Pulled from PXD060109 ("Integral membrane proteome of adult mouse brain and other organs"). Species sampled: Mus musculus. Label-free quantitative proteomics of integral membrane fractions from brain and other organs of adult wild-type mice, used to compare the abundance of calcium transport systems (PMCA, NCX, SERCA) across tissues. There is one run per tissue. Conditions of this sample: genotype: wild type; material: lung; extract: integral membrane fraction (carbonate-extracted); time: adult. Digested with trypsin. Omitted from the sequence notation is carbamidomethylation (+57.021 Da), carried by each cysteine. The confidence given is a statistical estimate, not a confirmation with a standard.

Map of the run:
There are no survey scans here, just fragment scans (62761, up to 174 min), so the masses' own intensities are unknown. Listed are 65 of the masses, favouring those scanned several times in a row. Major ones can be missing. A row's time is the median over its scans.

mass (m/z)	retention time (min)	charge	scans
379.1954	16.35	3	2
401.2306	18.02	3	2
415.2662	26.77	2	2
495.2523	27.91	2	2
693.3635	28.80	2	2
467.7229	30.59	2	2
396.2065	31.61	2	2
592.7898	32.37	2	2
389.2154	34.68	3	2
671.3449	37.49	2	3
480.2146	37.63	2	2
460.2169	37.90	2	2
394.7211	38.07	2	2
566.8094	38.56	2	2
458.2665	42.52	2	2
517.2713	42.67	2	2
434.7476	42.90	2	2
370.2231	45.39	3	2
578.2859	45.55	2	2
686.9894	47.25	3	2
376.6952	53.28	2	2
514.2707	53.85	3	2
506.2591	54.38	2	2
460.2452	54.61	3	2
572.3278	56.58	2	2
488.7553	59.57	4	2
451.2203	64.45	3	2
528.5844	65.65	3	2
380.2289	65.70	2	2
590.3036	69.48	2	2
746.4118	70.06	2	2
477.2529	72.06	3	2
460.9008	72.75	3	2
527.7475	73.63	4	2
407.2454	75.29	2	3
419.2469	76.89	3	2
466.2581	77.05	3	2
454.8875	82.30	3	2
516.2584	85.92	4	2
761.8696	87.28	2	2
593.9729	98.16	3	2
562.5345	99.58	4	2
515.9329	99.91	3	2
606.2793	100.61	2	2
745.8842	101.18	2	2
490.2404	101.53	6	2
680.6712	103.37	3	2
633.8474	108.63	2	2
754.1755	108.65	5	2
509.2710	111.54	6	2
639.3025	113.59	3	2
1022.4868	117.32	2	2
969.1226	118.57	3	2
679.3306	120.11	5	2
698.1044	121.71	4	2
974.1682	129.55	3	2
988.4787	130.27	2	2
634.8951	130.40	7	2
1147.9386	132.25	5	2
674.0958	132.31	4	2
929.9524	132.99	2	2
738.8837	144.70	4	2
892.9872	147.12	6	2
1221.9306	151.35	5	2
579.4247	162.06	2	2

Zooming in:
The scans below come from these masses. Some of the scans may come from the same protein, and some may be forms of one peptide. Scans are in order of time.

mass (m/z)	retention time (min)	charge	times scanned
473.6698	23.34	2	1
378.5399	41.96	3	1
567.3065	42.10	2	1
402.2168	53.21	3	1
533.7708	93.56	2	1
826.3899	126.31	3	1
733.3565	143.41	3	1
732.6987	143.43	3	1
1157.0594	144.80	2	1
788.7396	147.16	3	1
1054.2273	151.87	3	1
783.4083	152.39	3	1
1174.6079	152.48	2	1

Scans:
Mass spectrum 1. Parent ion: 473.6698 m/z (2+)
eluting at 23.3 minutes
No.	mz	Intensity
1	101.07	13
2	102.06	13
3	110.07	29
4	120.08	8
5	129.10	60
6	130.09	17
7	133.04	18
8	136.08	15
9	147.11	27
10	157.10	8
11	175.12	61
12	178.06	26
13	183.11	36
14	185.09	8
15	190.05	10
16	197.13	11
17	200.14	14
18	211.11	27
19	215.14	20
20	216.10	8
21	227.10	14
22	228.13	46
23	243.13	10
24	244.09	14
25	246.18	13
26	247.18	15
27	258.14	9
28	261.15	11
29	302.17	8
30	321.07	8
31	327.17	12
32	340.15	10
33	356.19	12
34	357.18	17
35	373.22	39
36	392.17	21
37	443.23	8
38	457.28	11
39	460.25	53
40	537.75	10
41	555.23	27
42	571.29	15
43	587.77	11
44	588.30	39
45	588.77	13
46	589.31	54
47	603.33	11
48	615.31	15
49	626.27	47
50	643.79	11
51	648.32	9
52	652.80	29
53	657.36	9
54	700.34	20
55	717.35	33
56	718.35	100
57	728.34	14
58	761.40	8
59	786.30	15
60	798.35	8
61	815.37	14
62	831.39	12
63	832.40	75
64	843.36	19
Assigned peaks:
175.12,y1
392.17,y3
555.23,y4
626.27,y5
786.30,y6
321.07,b2
133.04,a1
136.08,imm Y
Plausible peptides:
* CCAYGCR [confident]
Source protein: UDP-glucuronosyltransferase 1A7 (Ugt1a7, Q6ZQM8) (or a close relative)

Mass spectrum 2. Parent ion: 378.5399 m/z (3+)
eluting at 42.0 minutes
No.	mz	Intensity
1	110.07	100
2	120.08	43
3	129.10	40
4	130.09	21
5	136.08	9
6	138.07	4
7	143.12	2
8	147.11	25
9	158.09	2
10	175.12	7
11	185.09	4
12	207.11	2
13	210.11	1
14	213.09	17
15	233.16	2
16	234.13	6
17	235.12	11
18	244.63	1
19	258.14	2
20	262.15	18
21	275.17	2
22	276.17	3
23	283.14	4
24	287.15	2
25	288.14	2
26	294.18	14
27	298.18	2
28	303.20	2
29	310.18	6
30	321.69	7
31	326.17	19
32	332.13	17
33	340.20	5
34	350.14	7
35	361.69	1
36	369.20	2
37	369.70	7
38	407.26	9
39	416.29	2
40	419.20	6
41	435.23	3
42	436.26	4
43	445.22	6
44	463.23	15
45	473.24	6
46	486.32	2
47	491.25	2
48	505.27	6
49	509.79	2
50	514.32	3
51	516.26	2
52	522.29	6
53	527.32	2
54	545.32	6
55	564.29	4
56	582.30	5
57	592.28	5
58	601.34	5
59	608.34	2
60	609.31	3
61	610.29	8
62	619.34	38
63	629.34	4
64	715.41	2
Assigned peaks:
175.12,y1
262.15,y2
505.27,y4
715.41,y6
436.26,y7(2+)
509.79,y8(2+)
340.20,y8(3+)
419.20,b3
210.11,b3(2+)
516.26,b4
629.34,b5
158.09,y1-NH3
244.63,y4-NH3(2+)
601.34,a5
120.08,imm F
Plausible peptides:
* DFRPLKDSR [confident]
Source protein: Cell adhesion molecule 1 (Cadm1, Q8R5M8)

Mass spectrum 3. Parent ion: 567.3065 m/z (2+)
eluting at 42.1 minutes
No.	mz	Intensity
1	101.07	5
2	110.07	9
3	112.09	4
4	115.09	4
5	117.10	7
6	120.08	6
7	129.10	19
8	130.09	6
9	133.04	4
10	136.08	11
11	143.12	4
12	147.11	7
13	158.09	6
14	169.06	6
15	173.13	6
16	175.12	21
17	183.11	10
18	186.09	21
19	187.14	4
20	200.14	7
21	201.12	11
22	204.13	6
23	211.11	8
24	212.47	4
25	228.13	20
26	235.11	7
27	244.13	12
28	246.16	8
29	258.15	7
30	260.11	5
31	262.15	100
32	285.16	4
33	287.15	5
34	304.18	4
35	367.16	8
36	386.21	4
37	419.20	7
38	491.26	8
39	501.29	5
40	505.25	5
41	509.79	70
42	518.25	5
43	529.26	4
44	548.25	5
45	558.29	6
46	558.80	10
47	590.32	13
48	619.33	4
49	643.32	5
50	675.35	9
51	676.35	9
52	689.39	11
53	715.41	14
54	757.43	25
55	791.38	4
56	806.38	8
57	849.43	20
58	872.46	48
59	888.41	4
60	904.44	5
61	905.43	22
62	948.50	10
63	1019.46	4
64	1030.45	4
The same neutral mass as scan 2, at another charge and at about the same time. Shared peaks include that scan's b3, y1, y2, y6 and y8(2+).
Assigned peaks:
175.12,y1
262.15,y2
715.41,y6
509.79,y8(2+)
419.20,b3
757.43,b6
872.46,b7
158.09,y1-NH3
235.11,a2
558.80,parent-NH3(2+)
244.13,int. KD
304.18,int. FR
112.09,imm R-NH3
120.08,imm F
Plausible peptides:
* DFRPLKDSR [probable]
Source protein: Cell adhesion molecule 1 (Cadm1, Q8R5M8)
Probable co-eluting peptide: GQVCVVTGASR, charge 2, m/z 567.29; its peaks: b2 186.09, y5 491.26, y6 590.32, b6 643.32, y7 689.39, y8 849.43, y9 948.50

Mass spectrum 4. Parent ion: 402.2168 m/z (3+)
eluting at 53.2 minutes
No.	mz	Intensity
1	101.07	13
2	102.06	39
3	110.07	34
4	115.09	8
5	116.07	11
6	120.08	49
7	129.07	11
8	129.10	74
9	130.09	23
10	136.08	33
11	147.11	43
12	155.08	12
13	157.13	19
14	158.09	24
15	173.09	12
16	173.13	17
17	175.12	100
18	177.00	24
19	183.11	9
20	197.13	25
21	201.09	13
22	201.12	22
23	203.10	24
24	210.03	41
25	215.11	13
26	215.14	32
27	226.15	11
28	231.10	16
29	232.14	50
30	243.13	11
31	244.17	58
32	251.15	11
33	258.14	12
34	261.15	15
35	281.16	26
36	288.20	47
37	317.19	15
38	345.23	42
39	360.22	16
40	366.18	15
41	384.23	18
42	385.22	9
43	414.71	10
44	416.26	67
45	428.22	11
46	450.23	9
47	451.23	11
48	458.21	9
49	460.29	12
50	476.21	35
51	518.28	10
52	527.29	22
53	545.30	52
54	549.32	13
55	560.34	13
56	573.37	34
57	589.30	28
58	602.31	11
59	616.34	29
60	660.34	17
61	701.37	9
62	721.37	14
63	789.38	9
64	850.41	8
Assigned peaks:
175.12,y1
232.14,y2
345.23,y3
416.26,y4
545.30,y5
616.34,y6
476.21,b4
589.30,b5
660.34,b6
789.38,b7
158.09,y1-NH3
215.11,y2-NH3
527.29,y5-H2O
183.11,b2-NH3
458.21,b4-H2O
102.06,imm E
Plausible peptides:
* KAM(ox)EIAEALGR [confident]
Source protein: UDP-glucuronosyltransferase 1A7 (Ugt1a7, Q6ZQM8) (or a close relative)

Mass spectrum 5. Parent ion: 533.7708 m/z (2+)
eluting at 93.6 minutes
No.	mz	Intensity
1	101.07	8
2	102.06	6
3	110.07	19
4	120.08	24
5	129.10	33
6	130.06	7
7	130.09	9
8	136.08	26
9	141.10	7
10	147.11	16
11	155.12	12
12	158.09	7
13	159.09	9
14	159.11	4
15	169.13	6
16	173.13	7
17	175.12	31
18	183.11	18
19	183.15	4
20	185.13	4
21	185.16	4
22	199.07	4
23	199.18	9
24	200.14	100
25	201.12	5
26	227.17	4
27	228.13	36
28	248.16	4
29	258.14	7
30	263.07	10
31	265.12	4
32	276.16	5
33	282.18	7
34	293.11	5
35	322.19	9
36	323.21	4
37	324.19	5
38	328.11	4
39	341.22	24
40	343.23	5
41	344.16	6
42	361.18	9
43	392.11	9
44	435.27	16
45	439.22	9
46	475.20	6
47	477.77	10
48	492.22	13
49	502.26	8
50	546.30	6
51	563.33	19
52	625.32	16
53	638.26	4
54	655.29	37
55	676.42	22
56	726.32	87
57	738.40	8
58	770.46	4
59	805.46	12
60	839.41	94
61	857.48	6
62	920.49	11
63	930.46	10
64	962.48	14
Assigned peaks:
175.12,y1
361.18,y3
492.22,y4
655.29,y5
726.32,y6
839.41,y7
228.13,b2
341.22,b3
158.09,y1-NH3
344.16,y3-NH3
475.20,y4-NH3
638.26,y5-NH3
323.21,b3-H2O
324.19,b3-NH3
200.14,a2
185.13,int. LA
199.18,int. LL-CO
227.17,int. LL
102.06,imm E
136.08,imm Y
Plausible peptides:
* NLLAYMGER [confident]
Source protein: UDP-glucuronosyltransferase 1A7 (Ugt1a7, Q6ZQM8)

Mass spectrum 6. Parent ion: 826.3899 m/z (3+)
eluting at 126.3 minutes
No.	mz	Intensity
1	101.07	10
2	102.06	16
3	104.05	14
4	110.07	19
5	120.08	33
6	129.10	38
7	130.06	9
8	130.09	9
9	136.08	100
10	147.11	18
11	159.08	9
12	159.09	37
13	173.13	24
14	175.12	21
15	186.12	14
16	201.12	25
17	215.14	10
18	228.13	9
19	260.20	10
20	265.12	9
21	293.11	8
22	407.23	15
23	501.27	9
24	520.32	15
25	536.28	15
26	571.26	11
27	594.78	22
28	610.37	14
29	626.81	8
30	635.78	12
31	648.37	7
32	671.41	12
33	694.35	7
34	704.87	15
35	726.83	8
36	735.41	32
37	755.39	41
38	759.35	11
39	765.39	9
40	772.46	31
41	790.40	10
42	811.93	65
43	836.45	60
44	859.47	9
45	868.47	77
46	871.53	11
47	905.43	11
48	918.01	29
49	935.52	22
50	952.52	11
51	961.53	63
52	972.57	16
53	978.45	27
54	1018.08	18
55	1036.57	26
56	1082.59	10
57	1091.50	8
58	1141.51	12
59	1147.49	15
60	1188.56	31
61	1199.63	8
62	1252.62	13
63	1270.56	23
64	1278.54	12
Assigned peaks:
147.11,y1
260.20,y2
407.23,y3
520.32,y4
648.37,y5
735.41,y6
836.45,y7
935.52,y8
1036.57,y9
1199.63,y10
186.12,b2
501.27,b5
759.35,b7
1147.49,b10
1278.54,b11
129.10,y1-H2O
130.09,y1-NH3
671.41,y6-CH4SO
772.46,y7-CH4SO
972.57,y9-CH4SO
101.07,imm Q
102.06,imm E
104.05,imm M
136.08,imm Y
159.09,imm W
Plausible peptides:
* GKSEVEEWSDMYTVTSQLM(ox)LK [confident]
Source protein: Cell adhesion molecule 1 (Cadm1, Q8R5M8)
Probable co-eluting peptide: IGHLDPDTEYEISVLLTRPGEGGTGSPGPALR, charge 4, m/z 826.92; its peaks: y1 175.12, b5 536.28, y6 610.37, b9 978.45, b10 1141.51, y14 1252.62, b11 1270.56

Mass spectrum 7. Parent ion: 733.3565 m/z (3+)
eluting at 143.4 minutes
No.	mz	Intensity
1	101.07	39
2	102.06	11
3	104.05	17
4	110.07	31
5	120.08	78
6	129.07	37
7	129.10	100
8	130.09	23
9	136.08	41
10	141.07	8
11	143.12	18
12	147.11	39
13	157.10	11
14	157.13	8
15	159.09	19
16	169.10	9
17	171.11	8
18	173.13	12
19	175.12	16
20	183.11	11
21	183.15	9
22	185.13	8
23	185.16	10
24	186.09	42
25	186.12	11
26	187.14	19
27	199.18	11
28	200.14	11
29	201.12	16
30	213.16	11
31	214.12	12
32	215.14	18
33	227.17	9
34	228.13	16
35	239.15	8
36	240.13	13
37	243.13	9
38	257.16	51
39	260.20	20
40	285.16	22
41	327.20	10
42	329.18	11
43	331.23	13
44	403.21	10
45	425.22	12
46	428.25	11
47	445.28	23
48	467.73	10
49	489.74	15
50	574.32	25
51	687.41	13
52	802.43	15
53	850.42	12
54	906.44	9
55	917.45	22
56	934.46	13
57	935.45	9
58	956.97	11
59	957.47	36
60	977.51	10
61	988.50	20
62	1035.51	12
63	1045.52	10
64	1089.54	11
Assigned peaks:
147.11,y1
260.20,y2
331.23,y3
445.28,y4
574.32,y5
687.41,y6
802.43,y7
917.45,y8
988.50,y9
1089.54,y10
957.47,y17(2+)
1035.51,y19(2+)
129.07,b2
186.09,b3
285.16,b4
129.10,y1-H2O
130.09,y1-NH3
428.25,y4-NH3
101.07,a2
257.16,a4
228.13,int. AGV
327.20,int. LNV
329.18,int. TLN
102.06,imm E
104.05,imm M
Plausible peptides:
* GAGVTLNVLEMTADDLENALK with an aluminium ion in place of three protons (+23.958 Da) (unlocalised) [probable]
Source protein: UDP-glucuronosyltransferase 1A7 (Ugt1a7, Q6ZQM8) (or a close relative)

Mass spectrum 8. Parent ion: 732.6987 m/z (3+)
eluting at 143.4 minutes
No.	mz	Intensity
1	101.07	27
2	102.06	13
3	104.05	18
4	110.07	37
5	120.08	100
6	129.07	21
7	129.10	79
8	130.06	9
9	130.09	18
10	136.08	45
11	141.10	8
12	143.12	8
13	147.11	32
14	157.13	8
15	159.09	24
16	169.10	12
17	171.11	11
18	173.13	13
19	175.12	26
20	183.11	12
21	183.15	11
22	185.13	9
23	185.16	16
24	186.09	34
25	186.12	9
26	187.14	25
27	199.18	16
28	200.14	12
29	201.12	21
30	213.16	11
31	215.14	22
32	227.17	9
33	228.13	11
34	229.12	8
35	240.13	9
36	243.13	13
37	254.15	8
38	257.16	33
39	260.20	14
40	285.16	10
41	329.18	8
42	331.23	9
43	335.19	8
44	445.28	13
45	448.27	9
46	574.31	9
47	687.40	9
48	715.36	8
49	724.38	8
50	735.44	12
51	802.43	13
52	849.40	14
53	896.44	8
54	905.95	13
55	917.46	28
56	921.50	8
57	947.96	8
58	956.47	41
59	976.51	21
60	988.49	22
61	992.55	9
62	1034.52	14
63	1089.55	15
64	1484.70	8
Against scan 7, the neutral mass is about 1.97 Da lighter. The peaks in common include that scan's y3, y4, y5, y6, y7, y8, y9 and y10. Shifted by that mass, divided by the ion's charge: scan 7's y17(2+) to 956.47, y19(2+) to 1034.52.
Assigned peaks:
147.11,y1
260.20,y2
331.23,y3
445.28,y4
574.31,y5
687.40,y6
802.43,y7
917.46,y8
988.49,y9
1089.55,y10
1484.70,y13
849.40,y15(2+)
905.95,y16(2+)
956.47,y17(2+)
1034.52,y19(2+)
129.07,b2
186.09,b3
285.16,b4
976.51,b10
129.10,y1-H2O
130.09,y1-NH3
947.96,y17-NH3(2+)
101.07,a2
257.16,a4
228.13,int. AGV
329.18,int. TLN
102.06,imm E
104.05,imm M
Plausible peptides:
* GAGVTLNVLEMTADDLENALK with a sodium ion in place of a proton (+21.982 Da); the site is not settled [probable]
Source protein: UDP-glucuronosyltransferase 1A7 (Ugt1a7, Q6ZQM8) (or a close relative)

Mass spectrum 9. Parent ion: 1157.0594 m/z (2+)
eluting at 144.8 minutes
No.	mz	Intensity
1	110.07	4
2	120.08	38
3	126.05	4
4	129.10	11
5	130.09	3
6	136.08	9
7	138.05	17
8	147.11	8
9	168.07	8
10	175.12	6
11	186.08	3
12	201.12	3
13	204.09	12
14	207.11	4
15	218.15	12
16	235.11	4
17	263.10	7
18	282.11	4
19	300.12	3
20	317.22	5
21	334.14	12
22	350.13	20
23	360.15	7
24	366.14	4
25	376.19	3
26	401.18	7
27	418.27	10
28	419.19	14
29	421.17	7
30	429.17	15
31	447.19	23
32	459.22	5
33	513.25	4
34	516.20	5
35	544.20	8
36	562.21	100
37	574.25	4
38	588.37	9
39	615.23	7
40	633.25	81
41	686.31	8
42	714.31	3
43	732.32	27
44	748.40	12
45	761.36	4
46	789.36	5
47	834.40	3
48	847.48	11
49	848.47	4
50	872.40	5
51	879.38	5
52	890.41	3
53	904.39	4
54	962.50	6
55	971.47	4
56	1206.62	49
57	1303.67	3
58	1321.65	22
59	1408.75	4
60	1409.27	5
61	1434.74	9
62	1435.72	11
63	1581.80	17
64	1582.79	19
Assigned peaks:
147.11,y1
218.15,y2
317.22,y3
418.27,y4
588.37,y6
748.40,y7
847.48,y8
962.50,y9
1206.62,y11
1321.65,y12
1434.74,y13
1581.80,y14
300.12,b3
447.19,b4
562.21,b5
633.25,b6
732.32,b7
879.38,b8
129.10,y1-H2O
130.09,y1-NH3
201.12,y2-NH3
282.11,b3-H2O
429.17,b4-H2O
544.20,b5-H2O
615.23,b6-H2O
714.31,b7-H2O
419.19,a4
207.11,int. SF-CO
235.11,int. SF
263.10,int. FD
334.14,int. FDA
350.13,int. SFD
360.15,int. DPF
376.19,int. FLD
421.17,int. SFDA
459.22,int. PFDV
120.08,imm F
1582.79,y14 M+1
Plausible peptides:
* (pyro)-QTSFDAVFLDPFDVCGLTVAK [confident]
Source protein: UDP-glucuronosyltransferase 1A7 (Ugt1a7, Q6ZQM8)

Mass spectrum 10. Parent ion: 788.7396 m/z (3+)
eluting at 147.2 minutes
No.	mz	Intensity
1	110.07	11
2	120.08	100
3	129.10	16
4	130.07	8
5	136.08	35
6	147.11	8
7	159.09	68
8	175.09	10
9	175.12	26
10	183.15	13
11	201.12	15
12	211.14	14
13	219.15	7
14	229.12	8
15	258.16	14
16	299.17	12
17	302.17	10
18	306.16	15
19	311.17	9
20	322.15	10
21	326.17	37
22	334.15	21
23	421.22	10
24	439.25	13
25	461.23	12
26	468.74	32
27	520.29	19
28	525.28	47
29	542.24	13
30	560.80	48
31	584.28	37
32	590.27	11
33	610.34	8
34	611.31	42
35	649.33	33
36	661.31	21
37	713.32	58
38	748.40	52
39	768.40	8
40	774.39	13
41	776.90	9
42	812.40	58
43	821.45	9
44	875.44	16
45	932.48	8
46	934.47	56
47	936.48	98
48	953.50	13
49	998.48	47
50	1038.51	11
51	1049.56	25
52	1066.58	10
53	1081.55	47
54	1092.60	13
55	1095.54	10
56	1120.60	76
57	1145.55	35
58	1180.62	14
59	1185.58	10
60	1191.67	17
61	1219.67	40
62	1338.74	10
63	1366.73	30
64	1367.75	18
Assigned peaks:
175.12,y1
322.15,y2
421.22,y3
584.28,y4
713.32,y5
812.40,y6
998.48,y7
1145.55,y8
611.31,b5
306.16,b5(2+)
821.45,b7
936.48,b8
468.74,b8(2+)
1049.56,b9
525.28,b9(2+)
1120.60,b10
560.80,b10(2+)
1219.67,b11
610.34,b11(2+)
1366.73,b12
776.90,b13(2+)
1095.54,b18(2+)
520.29,y4-CH4SO
649.33,y5-CH4SO
748.40,y6-CH4SO
934.47,y7-CH4SO
1081.55,y8-CH4SO
768.40,b13-NH3(2+)
1092.60,a10
1191.67,a11
1338.74,a12
183.15,int. PI-CO
201.12,int. LD-CO
211.14,int. PI
229.12,int. LD
326.17,int. PLD
334.15,int. FW
439.25,int. PLDL
120.08,imm F
136.08,imm Y
159.09,imm W
Plausible peptides:
* DRPIEPLDLAVFWVEYVM(ox)R [confident]
Source protein: UDP-glucuronosyltransferase 1A7 (Ugt1a7, Q6ZQM8) (or a close relative)

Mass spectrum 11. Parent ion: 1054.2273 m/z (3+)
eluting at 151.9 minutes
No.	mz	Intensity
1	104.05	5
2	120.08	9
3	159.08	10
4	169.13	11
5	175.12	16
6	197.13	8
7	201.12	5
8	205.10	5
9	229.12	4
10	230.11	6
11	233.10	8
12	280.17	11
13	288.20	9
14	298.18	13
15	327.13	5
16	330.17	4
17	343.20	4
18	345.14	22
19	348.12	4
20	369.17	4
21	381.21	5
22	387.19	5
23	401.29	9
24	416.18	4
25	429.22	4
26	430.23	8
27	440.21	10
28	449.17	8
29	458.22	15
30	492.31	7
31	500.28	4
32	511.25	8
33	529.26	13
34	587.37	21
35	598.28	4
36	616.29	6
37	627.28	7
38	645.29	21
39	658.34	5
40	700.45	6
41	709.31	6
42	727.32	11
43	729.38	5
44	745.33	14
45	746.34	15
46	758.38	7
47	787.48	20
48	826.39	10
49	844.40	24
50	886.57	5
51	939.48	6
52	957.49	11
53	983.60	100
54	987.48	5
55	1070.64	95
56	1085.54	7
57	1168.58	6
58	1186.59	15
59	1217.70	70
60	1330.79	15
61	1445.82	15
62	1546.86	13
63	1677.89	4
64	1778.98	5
Assigned peaks:
175.12,y1
288.20,y2
401.29,y3
587.37,y4
700.45,y5
787.48,y6
983.60,y8
492.31,y8(2+)
1070.64,y9
1217.70,y10
1330.79,y11
1445.82,y12
1546.86,y13
1677.89,y14
159.08,b2
230.11,b3
345.14,b4
458.22,b5
529.26,b6
616.29,b7
745.33,b8
844.40,b9
957.49,b10
1085.54,b11
1186.59,b12
327.13,b4-H2O
440.21,b5-H2O
511.25,b6-H2O
598.28,b7-H2O
727.32,b8-H2O
826.39,b9-H2O
939.48,b10-H2O
1168.58,b12-H2O
430.23,a5
169.13,int. PV-CO
197.13,int. PV
201.12,int. VT
205.10,int. TM-CO
229.12,int. DI
233.10,int. TM
280.17,int. TPV-H2O
298.18,int. TPV
330.17,int. TDL
343.20,int. LQT
348.12,int. MTD
387.19,int. DIAS
449.17,int. TMTD
645.29,int. PVTMTD
104.05,imm M
120.08,imm F
Plausible peptides:
* SAADIASEVLQTPVTMTDLFSPVSIWLLR [confident]
Source protein: UDP-glucuronosyltransferase 1A7 (Ugt1a7, Q6ZQM8)

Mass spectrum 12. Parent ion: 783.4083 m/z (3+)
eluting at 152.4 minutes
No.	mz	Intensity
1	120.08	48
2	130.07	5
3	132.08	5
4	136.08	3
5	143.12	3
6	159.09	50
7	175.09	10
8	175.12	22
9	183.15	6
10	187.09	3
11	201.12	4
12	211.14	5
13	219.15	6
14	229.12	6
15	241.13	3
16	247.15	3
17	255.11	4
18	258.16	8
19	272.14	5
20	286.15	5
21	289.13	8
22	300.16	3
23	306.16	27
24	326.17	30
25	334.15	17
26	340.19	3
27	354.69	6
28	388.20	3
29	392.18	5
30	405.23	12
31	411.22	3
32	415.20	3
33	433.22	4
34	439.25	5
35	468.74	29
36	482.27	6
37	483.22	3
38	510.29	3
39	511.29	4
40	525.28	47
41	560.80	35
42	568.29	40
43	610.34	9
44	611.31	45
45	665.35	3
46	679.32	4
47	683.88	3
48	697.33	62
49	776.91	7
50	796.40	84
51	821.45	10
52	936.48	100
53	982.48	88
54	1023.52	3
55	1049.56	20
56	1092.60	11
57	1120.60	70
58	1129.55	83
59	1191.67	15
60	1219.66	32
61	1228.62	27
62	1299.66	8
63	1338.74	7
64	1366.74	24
Compared with scan 10, this peptide measures about 15.99 Da lighter. Shared peaks include scan 10's b9(2+), b10, b10(2+), b11, b11(2+), b12, b13(2+) and y1. Moved by the same mass: scan 10's y2 to 306.16, y3 to 405.23, y4 to 568.29, y5 to 697.33, y6 to 796.40.
Assigned peaks:
175.12,y1
306.16,y2
405.23,y3
568.29,y4
697.33,y5
796.40,y6
982.48,y7
1129.55,y8
1228.62,y9
1299.66,y10
272.14,b2
482.27,b4
611.31,b5
354.69,b6(2+)
821.45,b7
936.48,b8
468.74,b8(2+)
1049.56,b9
525.28,b9(2+)
1120.60,b10
560.80,b10(2+)
1219.66,b11
610.34,b11(2+)
1366.74,b12
683.88,b12(2+)
776.91,b13(2+)
289.13,y2-NH3
388.20,y3-NH3
679.32,y5-H2O
255.11,b2-NH3
1092.60,a10
1191.67,a11
1338.74,a12
183.15,int. PI-CO
201.12,int. LD-CO
211.14,int. PI
219.15,int. VF-CO
229.12,int. LD
247.15,int. VF
258.16,int. WV-CO
286.15,int. WV
300.16,int. DLA
326.17,int. PLD
334.15,int. FW
340.19,int. PIE
392.18,int. VEY
415.20,int. WVE
433.22,int. VFW
439.25,int. PLDL
510.29,int. PLDLA
665.35,int. PIEPLD
120.08,imm F
136.08,imm Y
159.09,imm W
Plausible peptides:
* DRPIEPLDLAVFWVEYVMR [confident]
Source protein: UDP-glucuronosyltransferase 1A7 (Ugt1a7, Q6ZQM8) (or a close relative)

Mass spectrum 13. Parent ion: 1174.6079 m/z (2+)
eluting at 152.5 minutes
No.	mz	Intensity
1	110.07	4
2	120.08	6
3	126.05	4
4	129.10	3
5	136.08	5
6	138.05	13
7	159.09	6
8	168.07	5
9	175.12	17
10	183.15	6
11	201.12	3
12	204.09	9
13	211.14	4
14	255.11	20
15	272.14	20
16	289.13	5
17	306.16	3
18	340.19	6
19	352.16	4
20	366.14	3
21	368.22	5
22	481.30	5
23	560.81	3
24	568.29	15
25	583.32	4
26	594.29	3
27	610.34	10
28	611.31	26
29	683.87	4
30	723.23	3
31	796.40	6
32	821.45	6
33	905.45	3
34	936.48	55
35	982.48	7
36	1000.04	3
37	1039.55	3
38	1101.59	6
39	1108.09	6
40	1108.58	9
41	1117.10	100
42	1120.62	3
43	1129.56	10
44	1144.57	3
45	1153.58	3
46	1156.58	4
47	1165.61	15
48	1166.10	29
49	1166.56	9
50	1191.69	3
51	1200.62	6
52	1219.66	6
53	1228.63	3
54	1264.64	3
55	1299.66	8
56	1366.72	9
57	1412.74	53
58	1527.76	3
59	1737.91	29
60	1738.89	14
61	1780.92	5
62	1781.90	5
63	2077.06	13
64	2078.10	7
The same neutral mass as scan 12, at another charge and at about the same time. The peaks in common include scan 12's y1, y2, y4, y6, y7, y8, y9 and y10.
Assigned peaks:
175.12,y1
306.16,y2
568.29,y4
796.40,y6
982.48,y7
1129.56,y8
1228.63,y9
1299.66,y10
1412.74,y11
1527.76,y12
1737.91,y14
2077.06,y17
1117.10,y18(2+)
272.14,b2
611.31,b5
821.45,b7
936.48,b8
560.81,b10(2+)
1219.66,b11
610.34,b11(2+)
1366.72,b12
683.87,b12(2+)
1780.92,b15
289.13,y2-NH3
1108.09,y18-H2O(2+)
1108.58,y18-NH3(2+)
255.11,b2-NH3
352.16,b3-NH3
594.29,b5-NH3
583.32,a5
1165.61,parent-H2O(2+)
1166.10,parent-NH3(2+)
183.15,int. PI-CO
211.14,int. PI
340.19,int. PIE
120.08,imm F
136.08,imm Y
159.09,imm W
Plausible peptides:
* DRPIEPLDLAVFWVEYVMR [confident]
Source protein: UDP-glucuronosyltransferase 1A7 (Ugt1a7, Q6ZQM8) (or a close relative)

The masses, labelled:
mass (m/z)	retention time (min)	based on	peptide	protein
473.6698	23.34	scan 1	CCAYGCR	Ugt1a7 (or a close relative)
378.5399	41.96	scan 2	DFRPLKDSR	Cadm1
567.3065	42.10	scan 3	DFRPLKDSR	Cadm1
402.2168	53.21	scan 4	KAM(ox)EIAEALGR	Ugt1a7 (or a close relative)
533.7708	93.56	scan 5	NLLAYMGER	Ugt1a7
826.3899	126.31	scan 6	GKSEVEEWSDMYTVTSQLM(ox)LK	Cadm1
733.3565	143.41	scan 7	GAGVTLNVLEMTADDLENALK with an aluminium ion in place of three protons (+23.958 Da); the site is not settled	Ugt1a7 (or a close relative)
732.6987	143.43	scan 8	GAGVTLNVLEMTADDLENALK + a sodium ion in place of a proton (+21.982 Da) (site open)	Ugt1a7 (or a close relative)
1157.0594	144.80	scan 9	(pyro)-QTSFDAVFLDPFDVCGLTVAK	Ugt1a7
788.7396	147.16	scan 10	DRPIEPLDLAVFWVEYVM(ox)R	Ugt1a7 (or a close relative)
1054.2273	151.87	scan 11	SAADIASEVLQTPVTMTDLFSPVSIWLLR	Ugt1a7
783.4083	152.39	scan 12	DRPIEPLDLAVFWVEYVMR	Ugt1a7 (or a close relative)
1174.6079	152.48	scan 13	DRPIEPLDLAVFWVEYVMR	Ugt1a7 (or a close relative)

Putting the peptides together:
- Scans 1, 4, 5, 7, 8, 9, 10, 11, 12 and 13: 7 peptides of UDP-glucuronosyltransferase 1A7 (Ugt1a7, Q6ZQM8). These scans cover residues 140-160, 210-218, 227-255, 316-326, 406-426, 447-465 and 507-513 of its 531 residues. 4 of the peptides could also come from a close relative.
- Scans 2, 3 and 6: 2 peptides of Cell adhesion molecule 1 (Cadm1, Q8R5M8). These scans cover residues 91-99 and 191-211 of its 456 residues.